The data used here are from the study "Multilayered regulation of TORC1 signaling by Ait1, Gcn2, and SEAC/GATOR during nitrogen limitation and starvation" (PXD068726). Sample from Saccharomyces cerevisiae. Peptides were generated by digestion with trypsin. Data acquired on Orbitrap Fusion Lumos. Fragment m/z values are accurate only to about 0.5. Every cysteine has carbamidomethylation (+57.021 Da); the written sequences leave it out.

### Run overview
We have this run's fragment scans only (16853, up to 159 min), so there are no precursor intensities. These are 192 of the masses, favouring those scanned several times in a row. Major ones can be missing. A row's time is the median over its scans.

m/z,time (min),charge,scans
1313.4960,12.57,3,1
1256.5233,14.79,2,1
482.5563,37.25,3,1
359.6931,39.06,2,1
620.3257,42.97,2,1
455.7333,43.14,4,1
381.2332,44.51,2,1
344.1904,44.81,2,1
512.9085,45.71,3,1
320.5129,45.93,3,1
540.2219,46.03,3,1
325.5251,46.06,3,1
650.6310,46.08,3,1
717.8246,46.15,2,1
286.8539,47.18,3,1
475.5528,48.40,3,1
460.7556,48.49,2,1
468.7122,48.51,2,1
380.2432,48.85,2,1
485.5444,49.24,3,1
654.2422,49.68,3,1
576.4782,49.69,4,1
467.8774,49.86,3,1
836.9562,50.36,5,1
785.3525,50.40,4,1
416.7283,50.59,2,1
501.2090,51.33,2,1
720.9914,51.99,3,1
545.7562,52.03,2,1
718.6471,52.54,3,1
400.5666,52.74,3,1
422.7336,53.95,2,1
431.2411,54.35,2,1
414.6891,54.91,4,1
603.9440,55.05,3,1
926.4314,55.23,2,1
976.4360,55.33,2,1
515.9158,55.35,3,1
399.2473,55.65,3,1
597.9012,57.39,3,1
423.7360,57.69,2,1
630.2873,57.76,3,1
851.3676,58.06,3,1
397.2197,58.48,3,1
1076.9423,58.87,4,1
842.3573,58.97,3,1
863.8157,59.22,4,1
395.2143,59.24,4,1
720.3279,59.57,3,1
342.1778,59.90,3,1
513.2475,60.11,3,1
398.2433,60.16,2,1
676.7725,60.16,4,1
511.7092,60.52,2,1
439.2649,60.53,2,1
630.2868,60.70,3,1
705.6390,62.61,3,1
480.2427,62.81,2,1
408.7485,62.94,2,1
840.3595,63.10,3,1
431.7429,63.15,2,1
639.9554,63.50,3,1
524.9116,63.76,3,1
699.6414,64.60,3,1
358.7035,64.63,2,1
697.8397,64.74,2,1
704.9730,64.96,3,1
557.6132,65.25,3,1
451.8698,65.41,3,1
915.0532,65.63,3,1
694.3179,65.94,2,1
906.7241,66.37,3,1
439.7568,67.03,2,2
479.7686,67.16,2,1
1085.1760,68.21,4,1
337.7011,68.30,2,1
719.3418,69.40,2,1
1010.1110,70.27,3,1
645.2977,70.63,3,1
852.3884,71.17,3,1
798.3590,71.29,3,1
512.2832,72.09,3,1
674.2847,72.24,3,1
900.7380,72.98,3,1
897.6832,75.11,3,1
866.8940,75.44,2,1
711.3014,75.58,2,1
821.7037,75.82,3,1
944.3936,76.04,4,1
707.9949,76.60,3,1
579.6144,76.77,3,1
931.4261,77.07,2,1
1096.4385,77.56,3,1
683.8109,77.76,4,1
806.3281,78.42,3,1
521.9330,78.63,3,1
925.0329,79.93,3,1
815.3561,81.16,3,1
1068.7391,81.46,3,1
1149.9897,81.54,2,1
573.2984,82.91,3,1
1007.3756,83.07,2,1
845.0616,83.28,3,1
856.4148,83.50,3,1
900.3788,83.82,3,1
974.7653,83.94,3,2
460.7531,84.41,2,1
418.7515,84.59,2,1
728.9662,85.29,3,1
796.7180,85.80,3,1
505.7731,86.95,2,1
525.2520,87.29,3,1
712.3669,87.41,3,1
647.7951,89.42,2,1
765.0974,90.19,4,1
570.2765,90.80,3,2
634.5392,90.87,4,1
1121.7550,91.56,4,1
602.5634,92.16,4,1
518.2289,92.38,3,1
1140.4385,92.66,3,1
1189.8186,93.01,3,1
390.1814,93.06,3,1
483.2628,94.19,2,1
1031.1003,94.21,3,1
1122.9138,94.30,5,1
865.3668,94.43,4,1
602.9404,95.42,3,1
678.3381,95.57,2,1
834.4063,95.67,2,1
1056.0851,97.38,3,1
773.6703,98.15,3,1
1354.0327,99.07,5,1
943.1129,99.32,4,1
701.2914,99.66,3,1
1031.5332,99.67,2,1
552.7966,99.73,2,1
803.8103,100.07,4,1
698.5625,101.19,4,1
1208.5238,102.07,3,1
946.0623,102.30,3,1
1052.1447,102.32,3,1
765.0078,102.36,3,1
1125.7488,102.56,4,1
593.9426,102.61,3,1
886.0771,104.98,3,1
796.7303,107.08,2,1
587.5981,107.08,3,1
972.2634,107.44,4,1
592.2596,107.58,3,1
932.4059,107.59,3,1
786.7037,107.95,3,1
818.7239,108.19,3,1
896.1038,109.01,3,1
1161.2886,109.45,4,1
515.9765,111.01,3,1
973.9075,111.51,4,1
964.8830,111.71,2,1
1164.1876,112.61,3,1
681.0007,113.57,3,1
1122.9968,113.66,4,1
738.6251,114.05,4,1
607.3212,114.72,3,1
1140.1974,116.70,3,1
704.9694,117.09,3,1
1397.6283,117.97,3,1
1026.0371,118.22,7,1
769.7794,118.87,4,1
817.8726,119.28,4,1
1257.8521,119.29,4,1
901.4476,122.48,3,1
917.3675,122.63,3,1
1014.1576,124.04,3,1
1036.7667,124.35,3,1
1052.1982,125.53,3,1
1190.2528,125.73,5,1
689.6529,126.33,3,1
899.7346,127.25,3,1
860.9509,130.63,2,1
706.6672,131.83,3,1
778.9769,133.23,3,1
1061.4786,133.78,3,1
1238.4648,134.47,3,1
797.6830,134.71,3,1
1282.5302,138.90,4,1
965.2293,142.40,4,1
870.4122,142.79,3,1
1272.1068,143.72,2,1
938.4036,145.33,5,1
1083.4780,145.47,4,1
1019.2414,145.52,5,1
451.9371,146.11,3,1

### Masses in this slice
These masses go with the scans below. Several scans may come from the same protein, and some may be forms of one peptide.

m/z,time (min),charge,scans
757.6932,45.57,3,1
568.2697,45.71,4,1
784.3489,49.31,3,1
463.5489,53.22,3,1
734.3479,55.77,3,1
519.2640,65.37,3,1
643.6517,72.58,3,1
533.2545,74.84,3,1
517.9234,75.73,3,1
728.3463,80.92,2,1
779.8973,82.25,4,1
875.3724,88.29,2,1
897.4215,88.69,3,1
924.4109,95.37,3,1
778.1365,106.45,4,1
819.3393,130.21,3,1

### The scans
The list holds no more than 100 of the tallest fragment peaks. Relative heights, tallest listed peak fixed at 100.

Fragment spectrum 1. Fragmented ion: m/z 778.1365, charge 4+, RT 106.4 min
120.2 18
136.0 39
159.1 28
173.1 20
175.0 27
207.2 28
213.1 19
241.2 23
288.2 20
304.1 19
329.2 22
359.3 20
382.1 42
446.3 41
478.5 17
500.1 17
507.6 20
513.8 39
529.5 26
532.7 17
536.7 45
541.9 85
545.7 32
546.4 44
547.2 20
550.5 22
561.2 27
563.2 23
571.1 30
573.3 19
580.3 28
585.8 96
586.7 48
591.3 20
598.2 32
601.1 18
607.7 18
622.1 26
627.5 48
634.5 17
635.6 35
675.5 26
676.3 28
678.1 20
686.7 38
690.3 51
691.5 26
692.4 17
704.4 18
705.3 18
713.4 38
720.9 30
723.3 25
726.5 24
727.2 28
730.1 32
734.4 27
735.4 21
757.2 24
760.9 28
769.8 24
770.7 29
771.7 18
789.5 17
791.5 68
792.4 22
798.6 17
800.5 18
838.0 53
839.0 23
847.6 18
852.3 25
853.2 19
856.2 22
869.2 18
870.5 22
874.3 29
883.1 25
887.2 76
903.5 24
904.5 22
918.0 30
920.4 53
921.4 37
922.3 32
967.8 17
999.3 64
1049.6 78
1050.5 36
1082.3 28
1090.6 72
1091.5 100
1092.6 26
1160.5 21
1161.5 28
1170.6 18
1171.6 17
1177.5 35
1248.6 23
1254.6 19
Annotation:
175.0  y1 +R
288.2  y2 +L
359.3  y3 +A
446.3  y4 +S
561.2  y5 +D
690.3  y6 +E
791.5  y7 +T
920.4  y8 +E
1049.6  y9 +E
1177.5  y10 +Q
1248.6  y11 +A
529.5  b9++
1170.6  b10 +L
634.5  b11++ +P
382.1  b4-H3PO4
686.7  b13-H3PO4++
730.1  b14-H3PO4++
585.8  b10++ or b11-H3PO4++
918.0  b18-H3PO4++ or b25+++
1160.5  y10-NH3 or b21++
120.2  imm(F)
691.5  y6 isotope
792.4  y7 isotope
921.4  y8 isotope
1050.5  y9 isotope
Suggested sequence: GRVS(ph)PRPNLLPTTSFSAAQEETEDSALR (prob. 95%)

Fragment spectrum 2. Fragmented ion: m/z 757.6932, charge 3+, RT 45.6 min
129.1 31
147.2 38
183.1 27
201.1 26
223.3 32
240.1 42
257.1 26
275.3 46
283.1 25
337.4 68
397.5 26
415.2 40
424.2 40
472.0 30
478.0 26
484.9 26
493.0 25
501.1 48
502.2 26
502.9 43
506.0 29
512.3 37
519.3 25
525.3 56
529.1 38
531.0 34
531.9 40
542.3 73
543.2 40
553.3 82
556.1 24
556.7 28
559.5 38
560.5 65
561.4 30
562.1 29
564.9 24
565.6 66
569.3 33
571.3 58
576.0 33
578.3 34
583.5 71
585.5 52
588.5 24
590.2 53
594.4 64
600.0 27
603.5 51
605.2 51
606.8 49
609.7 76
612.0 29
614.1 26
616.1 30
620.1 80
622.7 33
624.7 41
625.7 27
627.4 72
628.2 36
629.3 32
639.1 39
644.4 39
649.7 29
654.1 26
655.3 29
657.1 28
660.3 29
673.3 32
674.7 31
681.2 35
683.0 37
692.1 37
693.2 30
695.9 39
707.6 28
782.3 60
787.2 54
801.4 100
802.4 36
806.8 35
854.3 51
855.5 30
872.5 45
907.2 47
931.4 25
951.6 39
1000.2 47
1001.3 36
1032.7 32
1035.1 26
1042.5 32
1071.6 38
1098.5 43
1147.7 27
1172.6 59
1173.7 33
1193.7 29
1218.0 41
Annotation:
147.2  y1 +K
275.3  y2 +K
1098.5  y9
585.5  y10++ +A
223.3  b4++
673.3  b6 +DL
337.4  b6++
801.4  b7 +Q
872.5  b8 +A
1172.6  b11 +QTA
257.1  y2-H2O
655.3  b6-H2O
129.1  a1 or y1-H2O
802.4  b7 isotope
1173.7  b11 isotope
Suggested sequence: RSNSDLQAQTASQSQS(ph)PEKK as its M+1 isotope (prob. 60%); alternatively RSNSDLQAQTASQS(ph)QSPEKK as its M+1 isotope (prob. 25%); alternatively RSNSDLQAQTAS(ph)QSQSPEKK as its M+1 isotope (prob. 10%)

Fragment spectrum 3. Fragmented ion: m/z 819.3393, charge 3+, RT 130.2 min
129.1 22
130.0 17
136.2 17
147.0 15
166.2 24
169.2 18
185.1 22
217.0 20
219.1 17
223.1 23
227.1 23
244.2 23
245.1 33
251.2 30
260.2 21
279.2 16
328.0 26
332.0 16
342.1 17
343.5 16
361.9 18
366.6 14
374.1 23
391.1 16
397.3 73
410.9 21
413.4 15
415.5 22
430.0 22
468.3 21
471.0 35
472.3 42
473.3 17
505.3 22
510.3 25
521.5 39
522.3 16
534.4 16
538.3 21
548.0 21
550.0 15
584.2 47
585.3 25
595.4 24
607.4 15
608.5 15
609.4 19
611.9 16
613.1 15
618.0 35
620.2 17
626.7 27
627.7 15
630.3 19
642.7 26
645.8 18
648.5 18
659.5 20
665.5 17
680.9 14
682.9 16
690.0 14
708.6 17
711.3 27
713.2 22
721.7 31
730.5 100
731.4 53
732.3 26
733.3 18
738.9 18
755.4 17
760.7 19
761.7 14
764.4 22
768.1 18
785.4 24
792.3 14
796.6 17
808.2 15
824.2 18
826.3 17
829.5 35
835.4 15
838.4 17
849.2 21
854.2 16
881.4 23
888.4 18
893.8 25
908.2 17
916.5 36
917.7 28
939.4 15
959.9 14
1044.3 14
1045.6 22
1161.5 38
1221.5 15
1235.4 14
Annotation:
147.0  y1 +K
260.2  y2 +L
397.3  y3 +H
510.3  y4 +I
730.5  y6 +GY
829.5  y7 +V
916.5  y8 +S
1045.6  y9 +E
328.0  b2 +S(ph)C
129.1  y1-H2O
711.3  b6-H3PO4
939.4  b8-H3PO4
721.7  b12-H3PO4++
136.2  imm(Y)
731.4  y6 isotope
Suggested sequence: S(ph)CS(ph)SNLIDEEDESVGYIHLK as its M+1 isotope (prob. 50%); alternatively S(ph)CSS(ph)NLIDEEDESVGYIHLK as its M+1 isotope (prob. 45%)

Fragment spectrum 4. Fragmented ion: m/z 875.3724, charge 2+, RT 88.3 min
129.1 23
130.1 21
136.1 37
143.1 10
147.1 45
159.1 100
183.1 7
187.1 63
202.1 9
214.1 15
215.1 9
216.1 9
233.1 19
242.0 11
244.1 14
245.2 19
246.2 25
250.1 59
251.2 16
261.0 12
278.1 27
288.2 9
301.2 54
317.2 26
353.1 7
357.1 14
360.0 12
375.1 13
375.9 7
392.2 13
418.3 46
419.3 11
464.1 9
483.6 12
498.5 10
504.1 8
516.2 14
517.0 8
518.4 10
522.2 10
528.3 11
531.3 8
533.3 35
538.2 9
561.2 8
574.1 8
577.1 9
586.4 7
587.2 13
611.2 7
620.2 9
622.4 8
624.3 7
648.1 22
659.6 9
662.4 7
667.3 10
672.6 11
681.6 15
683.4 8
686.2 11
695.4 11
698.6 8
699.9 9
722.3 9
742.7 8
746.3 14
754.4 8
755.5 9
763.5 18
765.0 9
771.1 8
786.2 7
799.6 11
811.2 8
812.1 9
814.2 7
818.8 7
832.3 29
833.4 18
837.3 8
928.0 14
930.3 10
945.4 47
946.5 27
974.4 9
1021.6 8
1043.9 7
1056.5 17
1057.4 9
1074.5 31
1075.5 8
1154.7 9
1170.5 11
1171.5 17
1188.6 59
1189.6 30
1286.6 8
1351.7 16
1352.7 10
Annotation:
147.1  y1 +K
246.2  y2 +V
317.2  y3 +A
418.3  y4 +T
533.3  y5 +D
763.5  y7 +DD
930.3  y8 +S(ph)
522.2  y9++ +L
1286.6  y11 +NE
187.1  b2 +SV
301.2  b3 +N
464.1  b4 +Y
129.1  y1-H2O
945.4  y9-H3PO4
1074.5  y10-H3PO4
1188.6  y11-H3PO4
561.2  b5-NH3
159.1  a2
832.3  y8-H3PO4 or y14++
136.1  imm(Y)
419.3  y4 isotope
946.5  y9-H3PO4 isotope
1075.5  y10-H3PO4 isotope
1189.6  y11-H3PO4 isotope
Suggested sequence: SVNYNELS(ph)DDDTAVK (prob. 99%)

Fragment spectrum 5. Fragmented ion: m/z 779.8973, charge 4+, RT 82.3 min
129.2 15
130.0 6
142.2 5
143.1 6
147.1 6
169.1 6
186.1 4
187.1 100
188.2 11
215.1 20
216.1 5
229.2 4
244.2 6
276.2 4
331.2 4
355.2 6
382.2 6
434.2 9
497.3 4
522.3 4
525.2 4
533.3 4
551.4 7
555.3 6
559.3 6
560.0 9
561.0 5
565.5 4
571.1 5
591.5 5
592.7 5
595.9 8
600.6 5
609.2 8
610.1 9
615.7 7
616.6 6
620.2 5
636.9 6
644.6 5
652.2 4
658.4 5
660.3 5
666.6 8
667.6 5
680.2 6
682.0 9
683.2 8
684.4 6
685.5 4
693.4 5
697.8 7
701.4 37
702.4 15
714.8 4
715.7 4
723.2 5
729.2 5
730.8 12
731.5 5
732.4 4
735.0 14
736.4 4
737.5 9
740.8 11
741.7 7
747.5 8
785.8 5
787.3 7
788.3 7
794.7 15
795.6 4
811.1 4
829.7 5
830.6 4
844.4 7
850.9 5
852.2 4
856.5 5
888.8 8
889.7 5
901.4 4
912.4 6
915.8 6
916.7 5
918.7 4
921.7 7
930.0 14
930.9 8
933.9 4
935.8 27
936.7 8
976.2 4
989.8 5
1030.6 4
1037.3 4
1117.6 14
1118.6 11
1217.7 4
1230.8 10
Annotation:
147.1  y1 +K
276.2  y2 +E
434.2  y4 +SA
533.3  y5 +V
701.4  y7 +PA
1030.6  y10 +NSK
1117.6  y11 +S
1230.8  y12 +L
737.5  y14++ +NE
794.7  y15++ +N
888.8  y25+++
215.1  b2 +TI
355.2  b4-H3PO4
660.3  b6-H2O
736.4  b7-H3PO4
610.1  b12-H3PO4++
187.1  a2
702.4  y7 isotope
1118.6  y11 isotope
Suggested sequence: TIAS(ph)PQRPLSGQNVNNELSNSKPAVSAEK (prob. 90%); alternatively TIASPQRPLS(ph)GQNVNNELSNSKPAVSAEK (prob. 10%)

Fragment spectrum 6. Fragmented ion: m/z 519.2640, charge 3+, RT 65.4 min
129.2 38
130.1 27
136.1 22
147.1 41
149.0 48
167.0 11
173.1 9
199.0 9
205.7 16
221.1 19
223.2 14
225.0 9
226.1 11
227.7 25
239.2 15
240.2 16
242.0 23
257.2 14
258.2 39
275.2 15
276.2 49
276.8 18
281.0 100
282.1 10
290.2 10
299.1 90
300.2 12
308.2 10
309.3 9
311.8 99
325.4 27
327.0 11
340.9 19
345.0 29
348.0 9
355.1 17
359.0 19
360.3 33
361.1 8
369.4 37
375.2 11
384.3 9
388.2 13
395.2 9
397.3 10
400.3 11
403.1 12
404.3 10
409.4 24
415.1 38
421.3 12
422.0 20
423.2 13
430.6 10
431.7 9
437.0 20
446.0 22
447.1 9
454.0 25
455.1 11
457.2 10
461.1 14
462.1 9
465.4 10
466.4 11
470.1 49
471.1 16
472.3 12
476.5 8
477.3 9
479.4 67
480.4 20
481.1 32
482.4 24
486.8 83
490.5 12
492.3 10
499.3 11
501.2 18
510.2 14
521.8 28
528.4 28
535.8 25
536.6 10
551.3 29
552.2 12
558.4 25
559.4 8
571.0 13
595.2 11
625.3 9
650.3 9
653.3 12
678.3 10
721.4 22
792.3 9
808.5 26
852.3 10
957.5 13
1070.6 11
Annotation:
147.1  y1 +K
275.2  y2 +Q
388.2  y3 +L
501.2  y4 +L
558.4  y5 +G
721.4  y6 +Y
808.5  y7 +S
528.4  b9++
129.2  y1-H2O
257.2  y2-H2O
240.2  b2-H3PO4
551.3  b5-H3PO4
276.2  b5-H3PO4++
369.4  b7-H3PO4++
957.5  b9-H3PO4
479.4  b9-H3PO4++
486.8  prec-H3PO4+++
136.1  imm(Y)
552.2  b5-H3PO4 isotope
559.4  y5 isotope
Suggested sequence: T(ph)RSHSVSYGLLQK (prob. 95%)

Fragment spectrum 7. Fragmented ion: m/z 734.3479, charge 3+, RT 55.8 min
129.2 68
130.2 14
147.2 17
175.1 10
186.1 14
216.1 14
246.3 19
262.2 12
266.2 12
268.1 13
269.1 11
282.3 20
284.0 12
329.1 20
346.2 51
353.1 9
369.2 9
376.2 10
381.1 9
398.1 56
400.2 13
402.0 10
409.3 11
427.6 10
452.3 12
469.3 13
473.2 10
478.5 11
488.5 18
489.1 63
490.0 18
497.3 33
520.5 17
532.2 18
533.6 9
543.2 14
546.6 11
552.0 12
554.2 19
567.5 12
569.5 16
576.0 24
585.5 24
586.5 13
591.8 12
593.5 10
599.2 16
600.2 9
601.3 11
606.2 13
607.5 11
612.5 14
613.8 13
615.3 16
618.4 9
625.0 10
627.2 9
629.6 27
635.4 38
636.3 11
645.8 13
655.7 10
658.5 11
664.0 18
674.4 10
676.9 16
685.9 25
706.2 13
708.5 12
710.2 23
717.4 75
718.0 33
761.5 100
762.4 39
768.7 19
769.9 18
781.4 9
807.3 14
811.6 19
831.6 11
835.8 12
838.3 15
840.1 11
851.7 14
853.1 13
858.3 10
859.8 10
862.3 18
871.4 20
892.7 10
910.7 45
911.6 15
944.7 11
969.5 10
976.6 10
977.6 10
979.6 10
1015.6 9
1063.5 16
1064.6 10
Annotation:
175.1  y1 +R
346.2  y3 +GN
761.5  y8
976.6  y10 +SK
489.1  y10++
1063.5  y11 +S
618.4  y13++ +TA
717.4  y15++ +PT
811.6  y17++ +ST
862.3  y18++ +T
910.7  y19++ +P
969.5  b10-H3PO4
762.4  y8 isotope
1064.6  y11 isotope
Suggested sequence: IST(ph)PTSTPTTASSKPSSSGGNR (prob. 60%); alternatively IS(ph)TPTSTPTTASSKPSSSGGNR (prob. 25%); alternatively ISTPTST(ph)PTTASSKPSSSGGNR (prob. 5%)

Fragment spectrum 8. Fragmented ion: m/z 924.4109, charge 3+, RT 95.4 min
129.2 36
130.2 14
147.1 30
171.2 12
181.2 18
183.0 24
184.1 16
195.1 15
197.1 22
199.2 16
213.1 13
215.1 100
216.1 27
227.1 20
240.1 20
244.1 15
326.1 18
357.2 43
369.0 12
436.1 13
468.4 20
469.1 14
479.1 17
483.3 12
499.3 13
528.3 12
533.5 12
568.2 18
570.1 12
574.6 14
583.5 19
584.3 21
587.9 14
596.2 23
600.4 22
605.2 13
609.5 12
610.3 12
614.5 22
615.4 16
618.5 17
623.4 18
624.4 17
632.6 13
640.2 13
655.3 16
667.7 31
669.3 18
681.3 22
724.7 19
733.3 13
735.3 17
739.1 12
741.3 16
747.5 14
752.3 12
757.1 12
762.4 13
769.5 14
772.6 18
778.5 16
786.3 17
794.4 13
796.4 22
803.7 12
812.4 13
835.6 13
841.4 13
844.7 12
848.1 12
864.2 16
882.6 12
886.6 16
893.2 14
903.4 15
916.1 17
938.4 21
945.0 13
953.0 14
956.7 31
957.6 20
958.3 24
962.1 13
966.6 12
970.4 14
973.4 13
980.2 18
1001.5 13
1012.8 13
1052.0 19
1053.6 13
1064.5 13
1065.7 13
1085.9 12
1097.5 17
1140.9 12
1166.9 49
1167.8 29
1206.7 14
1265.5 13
Annotation:
147.1  y1 +K
357.2  y3 +PI
614.5  y5 +KE
841.4  y7 +VQ
956.7  y8 +D
1166.9  y10 +PI
667.7  y11++ +S(ph)
1001.5  y16++
769.5  b6
129.2  y1-H2O
215.1  a2
957.6  y8 isotope
1167.8  y10 isotope
Suggested sequence: ELPEYHT(ph)EENDS(ph)PIDVQKEPIK as its M+1 isotope (prob. 95%)

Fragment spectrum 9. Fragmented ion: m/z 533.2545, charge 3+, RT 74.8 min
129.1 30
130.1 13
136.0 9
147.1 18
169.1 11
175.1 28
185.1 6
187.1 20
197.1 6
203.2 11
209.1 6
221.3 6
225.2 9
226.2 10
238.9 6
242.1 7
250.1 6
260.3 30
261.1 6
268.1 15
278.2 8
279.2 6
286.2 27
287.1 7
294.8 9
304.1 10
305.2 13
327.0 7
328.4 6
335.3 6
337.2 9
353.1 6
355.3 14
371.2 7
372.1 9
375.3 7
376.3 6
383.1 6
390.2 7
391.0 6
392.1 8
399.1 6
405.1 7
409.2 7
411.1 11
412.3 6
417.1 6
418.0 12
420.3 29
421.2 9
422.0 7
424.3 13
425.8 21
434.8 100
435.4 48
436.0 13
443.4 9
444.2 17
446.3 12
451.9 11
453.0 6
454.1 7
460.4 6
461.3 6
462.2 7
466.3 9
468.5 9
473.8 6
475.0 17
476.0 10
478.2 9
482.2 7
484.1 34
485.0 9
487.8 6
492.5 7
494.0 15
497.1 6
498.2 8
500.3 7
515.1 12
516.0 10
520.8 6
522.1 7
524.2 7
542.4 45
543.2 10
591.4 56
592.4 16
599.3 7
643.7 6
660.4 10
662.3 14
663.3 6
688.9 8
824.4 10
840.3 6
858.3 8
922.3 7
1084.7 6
Annotation:
147.1  y1 +K
260.3  y2 +L
375.3  y3 +D
660.4  y6 +PST
1084.7  y9 +KES(ph)
543.2  y9++
591.4  y10++ +P
203.2  b2 +DS
304.1  b3 +T
417.1  b4 +I
129.1  y1-H2O
494.0  y9-H3PO4++
185.1  b2-H2O
286.2  b3-H2O
175.1  a2
Suggested sequence: DSTIPKES(ph)PSTDLK (prob. 90%); alternatively DSTIPKESPS(ph)TDLK (prob. 10%)

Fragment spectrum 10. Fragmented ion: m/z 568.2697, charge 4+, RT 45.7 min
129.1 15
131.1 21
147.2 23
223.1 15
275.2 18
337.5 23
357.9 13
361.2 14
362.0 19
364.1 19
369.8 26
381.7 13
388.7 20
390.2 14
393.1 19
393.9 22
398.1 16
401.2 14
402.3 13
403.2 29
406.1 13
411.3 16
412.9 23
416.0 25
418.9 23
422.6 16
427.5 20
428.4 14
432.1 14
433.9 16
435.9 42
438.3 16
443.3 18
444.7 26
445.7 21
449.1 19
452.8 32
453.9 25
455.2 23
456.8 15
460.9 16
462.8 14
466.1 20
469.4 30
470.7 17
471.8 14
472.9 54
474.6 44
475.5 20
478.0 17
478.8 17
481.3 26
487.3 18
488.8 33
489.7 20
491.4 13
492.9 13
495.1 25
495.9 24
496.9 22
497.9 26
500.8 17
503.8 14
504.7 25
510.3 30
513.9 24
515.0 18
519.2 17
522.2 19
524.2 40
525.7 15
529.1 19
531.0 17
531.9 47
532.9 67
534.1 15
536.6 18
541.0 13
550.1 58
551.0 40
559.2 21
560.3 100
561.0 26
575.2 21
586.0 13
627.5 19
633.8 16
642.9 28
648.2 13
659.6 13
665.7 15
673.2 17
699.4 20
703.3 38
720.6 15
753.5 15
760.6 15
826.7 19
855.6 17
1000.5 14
Annotation:
147.2  y1 +K
275.2  y2 +K
550.1  y9++
560.3  b5
129.1  a1 or y1-H2O
1000.5  b9 or y9-H3PO4
Suggested sequence: RSNSDLQAQTASQSQS(ph)PEKK (prob. 70%); alternatively RSNSDLQAQTASQS(ph)QSPEKK (prob. 10%)

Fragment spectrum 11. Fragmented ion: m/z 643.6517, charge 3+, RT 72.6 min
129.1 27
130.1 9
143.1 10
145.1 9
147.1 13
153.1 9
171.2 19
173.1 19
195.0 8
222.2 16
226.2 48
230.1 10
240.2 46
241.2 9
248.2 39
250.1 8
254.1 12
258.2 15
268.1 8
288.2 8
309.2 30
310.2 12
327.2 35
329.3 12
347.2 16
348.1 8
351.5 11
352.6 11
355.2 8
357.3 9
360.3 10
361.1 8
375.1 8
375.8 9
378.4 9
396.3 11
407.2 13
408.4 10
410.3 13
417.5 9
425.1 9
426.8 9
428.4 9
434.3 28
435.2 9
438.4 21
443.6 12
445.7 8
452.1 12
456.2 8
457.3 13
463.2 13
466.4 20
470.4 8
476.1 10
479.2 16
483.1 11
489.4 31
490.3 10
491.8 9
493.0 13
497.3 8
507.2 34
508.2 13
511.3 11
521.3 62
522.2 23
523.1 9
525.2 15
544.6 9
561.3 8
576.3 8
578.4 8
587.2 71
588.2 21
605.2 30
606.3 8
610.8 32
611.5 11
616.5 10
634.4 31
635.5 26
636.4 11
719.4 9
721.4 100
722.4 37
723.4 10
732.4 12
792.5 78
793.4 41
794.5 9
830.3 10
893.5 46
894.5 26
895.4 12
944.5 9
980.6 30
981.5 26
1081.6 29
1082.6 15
Annotation:
147.1  y1 +K
248.2  y2 +T
347.2  y3 +V
434.3  y4 +S
521.3  y5 +S
634.4  y6 +L
721.4  y7 +S
792.5  y8 +A
893.5  y9 +T
980.6  y10 +S
1081.6  y11 +T
258.2  b2 +EK
425.1  b3 +S(ph)
129.1  y1-H2O
240.2  b2-H2O
327.2  b3-H3PO4
407.2  b3-H2O
830.3  b7-H2O
375.8  b7-H3PO4++
610.8  prec-H3PO4+++
435.2  y4 isotope
722.4  y7 isotope
793.4  y8 isotope
894.5  y9 isotope
1082.6  y11 isotope
Suggested sequence: EKS(ph)PTPQTSTASLSSVTK (prob. 80%); alternatively EKSPT(ph)PQTSTASLSSVTK (prob. 15%)

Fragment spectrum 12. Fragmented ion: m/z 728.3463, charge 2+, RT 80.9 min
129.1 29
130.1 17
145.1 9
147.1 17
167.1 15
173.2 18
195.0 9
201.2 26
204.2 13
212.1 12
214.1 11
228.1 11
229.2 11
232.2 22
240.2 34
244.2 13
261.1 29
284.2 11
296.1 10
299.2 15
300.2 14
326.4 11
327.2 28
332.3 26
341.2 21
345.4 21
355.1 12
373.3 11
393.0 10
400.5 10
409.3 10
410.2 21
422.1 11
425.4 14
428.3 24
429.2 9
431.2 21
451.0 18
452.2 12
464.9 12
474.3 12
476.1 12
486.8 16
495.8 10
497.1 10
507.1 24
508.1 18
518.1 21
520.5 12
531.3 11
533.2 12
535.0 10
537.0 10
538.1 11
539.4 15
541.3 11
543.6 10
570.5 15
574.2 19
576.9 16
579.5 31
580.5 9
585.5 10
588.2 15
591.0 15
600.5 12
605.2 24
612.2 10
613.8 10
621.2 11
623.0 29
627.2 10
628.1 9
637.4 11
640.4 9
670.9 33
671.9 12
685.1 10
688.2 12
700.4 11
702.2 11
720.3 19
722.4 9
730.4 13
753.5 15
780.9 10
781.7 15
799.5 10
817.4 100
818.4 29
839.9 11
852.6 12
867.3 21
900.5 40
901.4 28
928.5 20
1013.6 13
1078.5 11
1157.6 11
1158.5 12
Annotation:
147.1  y1 +K
204.2  y2 +G
261.1  y3 +G
332.3  y4 +A
431.2  y5 +V
605.2  y7 +SS
720.3  y8 +D
817.4  y9 +P
201.2  b2 +IS
129.1  y1-H2O
900.5  y10-H3PO4
1013.6  y11-H3PO4
1157.6  y13-H3PO4
579.5  y13-H3PO4++
240.2  b3-H2O
327.2  b4-H2O
541.3  b6-H3PO4
621.2  b6-H2O
173.2  a2
818.4  y9 isotope
901.4  y10-H3PO4 isotope
Suggested sequence: ISGSLT(ph)PDSSVAGGK (prob. 50%); alternatively ISGS(ph)LTPDSSVAGGK (prob. 30%); alternatively IS(ph)GSLTPDSSVAGGK (prob. 15%)

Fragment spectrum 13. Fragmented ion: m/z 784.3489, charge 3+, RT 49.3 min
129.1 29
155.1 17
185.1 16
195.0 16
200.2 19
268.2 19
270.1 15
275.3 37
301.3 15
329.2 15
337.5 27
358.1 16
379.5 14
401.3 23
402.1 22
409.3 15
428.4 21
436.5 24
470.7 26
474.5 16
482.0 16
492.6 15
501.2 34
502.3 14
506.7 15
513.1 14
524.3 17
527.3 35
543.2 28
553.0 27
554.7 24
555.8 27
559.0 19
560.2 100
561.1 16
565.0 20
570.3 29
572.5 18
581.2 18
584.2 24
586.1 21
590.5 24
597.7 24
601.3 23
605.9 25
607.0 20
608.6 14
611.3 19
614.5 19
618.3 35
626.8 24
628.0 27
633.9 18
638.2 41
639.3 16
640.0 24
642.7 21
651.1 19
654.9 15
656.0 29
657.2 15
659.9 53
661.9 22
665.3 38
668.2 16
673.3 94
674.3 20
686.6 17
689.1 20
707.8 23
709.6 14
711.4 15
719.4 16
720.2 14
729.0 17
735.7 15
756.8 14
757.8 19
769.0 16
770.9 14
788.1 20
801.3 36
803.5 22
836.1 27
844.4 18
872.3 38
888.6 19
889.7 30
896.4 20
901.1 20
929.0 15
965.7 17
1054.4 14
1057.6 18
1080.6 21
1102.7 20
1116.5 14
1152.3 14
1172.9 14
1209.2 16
Annotation:
275.3  y2 +KK
501.2  y4 +PE
665.3  y17+++
358.1  b3 +RSN
560.2  b5 +SD
673.3  b6 +L
801.3  b7 +Q
401.3  b7++
872.3  b8 +A
1102.7  b19++
570.3  y5-H3PO4
527.3  y14-H3PO4+++
543.2  b5-NH3
729.0  b14-H3PO4++
844.4  a8
502.3  y4 isotope
561.1  b5 isotope
674.3  b6 isotope
Suggested sequence: RSNSDLQAQTASQS(ph)QS(ph)PEKK as its M+1 isotope (prob. 65%); alternatively RSNSDLQAQTAS(ph)QSQS(ph)PEKK as its M+1 isotope (prob. 10%)

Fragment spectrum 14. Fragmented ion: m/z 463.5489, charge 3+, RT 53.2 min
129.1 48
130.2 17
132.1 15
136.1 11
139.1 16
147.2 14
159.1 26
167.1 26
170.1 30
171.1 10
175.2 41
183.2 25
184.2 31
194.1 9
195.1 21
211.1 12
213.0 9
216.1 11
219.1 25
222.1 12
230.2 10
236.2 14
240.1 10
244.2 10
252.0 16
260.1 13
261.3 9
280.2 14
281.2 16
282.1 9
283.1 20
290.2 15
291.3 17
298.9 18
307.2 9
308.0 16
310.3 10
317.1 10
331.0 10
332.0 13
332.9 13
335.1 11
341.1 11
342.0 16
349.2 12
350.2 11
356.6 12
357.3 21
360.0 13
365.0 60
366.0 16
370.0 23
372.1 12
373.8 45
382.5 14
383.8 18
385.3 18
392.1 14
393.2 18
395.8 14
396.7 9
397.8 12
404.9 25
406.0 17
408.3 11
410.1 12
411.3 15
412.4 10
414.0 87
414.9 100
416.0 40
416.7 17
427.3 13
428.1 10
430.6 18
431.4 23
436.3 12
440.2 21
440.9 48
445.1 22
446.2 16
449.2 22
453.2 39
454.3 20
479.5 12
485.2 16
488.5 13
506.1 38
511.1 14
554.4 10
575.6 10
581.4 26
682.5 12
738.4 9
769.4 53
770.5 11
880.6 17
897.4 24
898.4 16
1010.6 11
Annotation:
175.2  y1 +R
290.2  y2 +D
453.2  y3 +Y
581.4  y4 +K
342.0  y5++ +T
769.4  y6 +S
385.3  y6++
897.4  y7 +Q
449.2  y7++
1010.6  y8 +I
506.1  y8++
554.4  y9++ +P
404.9  b7++
436.3  y3-NH3
184.2  b2-H3PO4
281.2  b3-H3PO4
136.1  imm(Y)
770.5  y6 isotope
898.4  y7 isotope
Suggested sequence: NS(ph)PIQSTKYDR (prob. 99%)

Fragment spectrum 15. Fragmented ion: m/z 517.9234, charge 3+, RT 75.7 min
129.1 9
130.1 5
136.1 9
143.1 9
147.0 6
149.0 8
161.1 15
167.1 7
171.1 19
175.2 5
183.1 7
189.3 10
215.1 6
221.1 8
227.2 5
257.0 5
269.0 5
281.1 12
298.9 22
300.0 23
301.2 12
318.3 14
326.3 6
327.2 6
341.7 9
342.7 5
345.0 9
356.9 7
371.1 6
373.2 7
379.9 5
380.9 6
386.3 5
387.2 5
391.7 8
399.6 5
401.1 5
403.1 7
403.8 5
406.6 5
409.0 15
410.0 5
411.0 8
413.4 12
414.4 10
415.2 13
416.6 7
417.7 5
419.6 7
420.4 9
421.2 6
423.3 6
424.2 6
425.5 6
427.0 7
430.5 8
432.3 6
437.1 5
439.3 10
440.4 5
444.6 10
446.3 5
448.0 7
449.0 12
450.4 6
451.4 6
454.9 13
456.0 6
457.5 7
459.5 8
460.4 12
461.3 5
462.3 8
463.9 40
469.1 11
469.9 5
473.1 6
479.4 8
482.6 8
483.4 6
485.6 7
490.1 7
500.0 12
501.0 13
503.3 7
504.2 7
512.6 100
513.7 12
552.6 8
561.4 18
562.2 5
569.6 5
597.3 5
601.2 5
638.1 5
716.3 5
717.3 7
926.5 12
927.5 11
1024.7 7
Annotation:
1024.7  y8
561.4  y9++ +P
189.3  b2 +ST
318.3  b3 +E
413.4  b4-H2O
469.1  b9-H3PO4++
463.9  y8-H3PO4++ or y7++
Suggested sequence: STELPPIDT(ph)RQSK (prob. 65%); alternatively STELPPIDTRQS(ph)K (prob. 30%)

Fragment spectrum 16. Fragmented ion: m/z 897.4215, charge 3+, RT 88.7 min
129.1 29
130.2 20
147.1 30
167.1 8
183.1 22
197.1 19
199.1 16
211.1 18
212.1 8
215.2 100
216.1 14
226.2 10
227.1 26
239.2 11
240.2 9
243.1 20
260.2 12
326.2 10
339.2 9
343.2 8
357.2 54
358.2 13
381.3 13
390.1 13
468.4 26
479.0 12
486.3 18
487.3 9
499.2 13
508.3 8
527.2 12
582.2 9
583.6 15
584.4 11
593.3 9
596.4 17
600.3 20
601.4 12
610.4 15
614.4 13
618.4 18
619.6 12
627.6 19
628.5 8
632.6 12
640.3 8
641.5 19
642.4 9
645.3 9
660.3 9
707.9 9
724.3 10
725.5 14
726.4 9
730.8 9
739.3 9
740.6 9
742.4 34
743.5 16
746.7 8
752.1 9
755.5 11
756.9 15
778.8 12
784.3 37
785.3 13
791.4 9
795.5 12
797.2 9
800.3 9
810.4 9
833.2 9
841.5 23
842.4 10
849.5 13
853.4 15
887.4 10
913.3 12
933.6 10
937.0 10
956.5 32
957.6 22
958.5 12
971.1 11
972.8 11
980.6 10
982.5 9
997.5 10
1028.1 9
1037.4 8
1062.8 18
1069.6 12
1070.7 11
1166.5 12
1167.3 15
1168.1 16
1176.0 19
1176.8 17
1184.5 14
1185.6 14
Annotation:
147.1  y1 +K
260.2  y2 +I
357.2  y3 +P
486.3  y4 +E
614.4  y5 +K
742.4  y6 +Q
841.5  y7 +V
956.5  y8 +D
1069.6  y9 +I
1176.0  y19++
243.1  b2 +EL
129.1  y1-H2O
596.4  y5-H2O
215.2  a2
784.3  y19+++ or y20-H3PO4+++
358.2  y3 isotope
743.5  y6 isotope
842.4  y7 isotope
957.6  y8 isotope
Suggested sequence: ELPEYHTEENDS(ph)PIDVQKEPIK (prob. 95%)

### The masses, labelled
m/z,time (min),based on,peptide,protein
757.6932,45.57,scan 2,RSNSDLQAQTASQSQS(ph)PEKK as its M+1 isotope (site uncertain),RLF2
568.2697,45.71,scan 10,RSNSDLQAQTASQSQS(ph)PEKK (uncertain),"RLF2, if the peptide is right"
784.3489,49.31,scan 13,RSNSDLQAQTASQS(ph)QS(ph)PEKK as its M+1 isotope (uncertain),"RLF2, if the peptide is right"
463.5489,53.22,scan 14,NS(ph)PIQSTKYDR,RLF2
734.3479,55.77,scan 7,IST(ph)PTSTPTTASSKPSSSGGNR (site uncertain),HER1
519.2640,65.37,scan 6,T(ph)RSHSVSYGLLQK,HER1
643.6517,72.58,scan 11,EKS(ph)PTPQTSTASLSSVTK (site uncertain),INP53
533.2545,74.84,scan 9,DSTIPKES(ph)PSTDLK (site uncertain),EAF7
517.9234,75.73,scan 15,STELPPIDT(ph)RQSK (site uncertain),HER1
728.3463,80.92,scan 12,ISGSLT(ph)PDSSVAGGK (site uncertain),HER1
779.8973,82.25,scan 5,TIAS(ph)PQRPLSGQNVNNELSNSKPAVSAEK (site uncertain),HER1
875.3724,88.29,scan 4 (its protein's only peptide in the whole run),SVNYNELS(ph)DDDTAVK,RAD16 (rests on one peptide)
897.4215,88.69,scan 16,ELPEYHTEENDS(ph)PIDVQKEPIK,EAF7
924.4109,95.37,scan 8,ELPEYHT(ph)EENDS(ph)PIDVQKEPIK as its M+1 isotope,EAF7
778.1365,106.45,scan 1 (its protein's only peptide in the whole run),GRVS(ph)PRPNLLPTTSFSAAQEETEDSALR,NTE1 (rests on one peptide)
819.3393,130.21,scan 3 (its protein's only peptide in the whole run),S(ph)CS(ph)SNLIDEEDESVGYIHLK as its M+1 isotope (site uncertain),NTE1 (rests on one peptide)

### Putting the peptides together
- Scans 1 and 3: 2 peptides of Lysophospholipase NTE1 (NTE1, Q04958). These scans cover residues 300-319 and 667-694 of its 1679 residues.
- Scans 2 and 14: 2 peptides of Chromatin assembly factor 1 subunit A (RLF2, Q12495). These scans cover residues 93-103 and 500-519 of its 606 residues. Scans 10 and 13 may belong here too.
- Scans 5, 6, 7, 12 and 15: 5 peptides of HMG2-induced ER-remodeling protein 1 (HER1, Q12276). These scans cover residues 58-86, 98-110, 200-234 and 1125-1139 of its 1246 residues.
- Scans 8, 9 and 16: 2 peptides of Chromatin modification-related protein EAF7 (EAF7, P53911). These scans cover residues 160-173 and 189-210 of its 425 residues.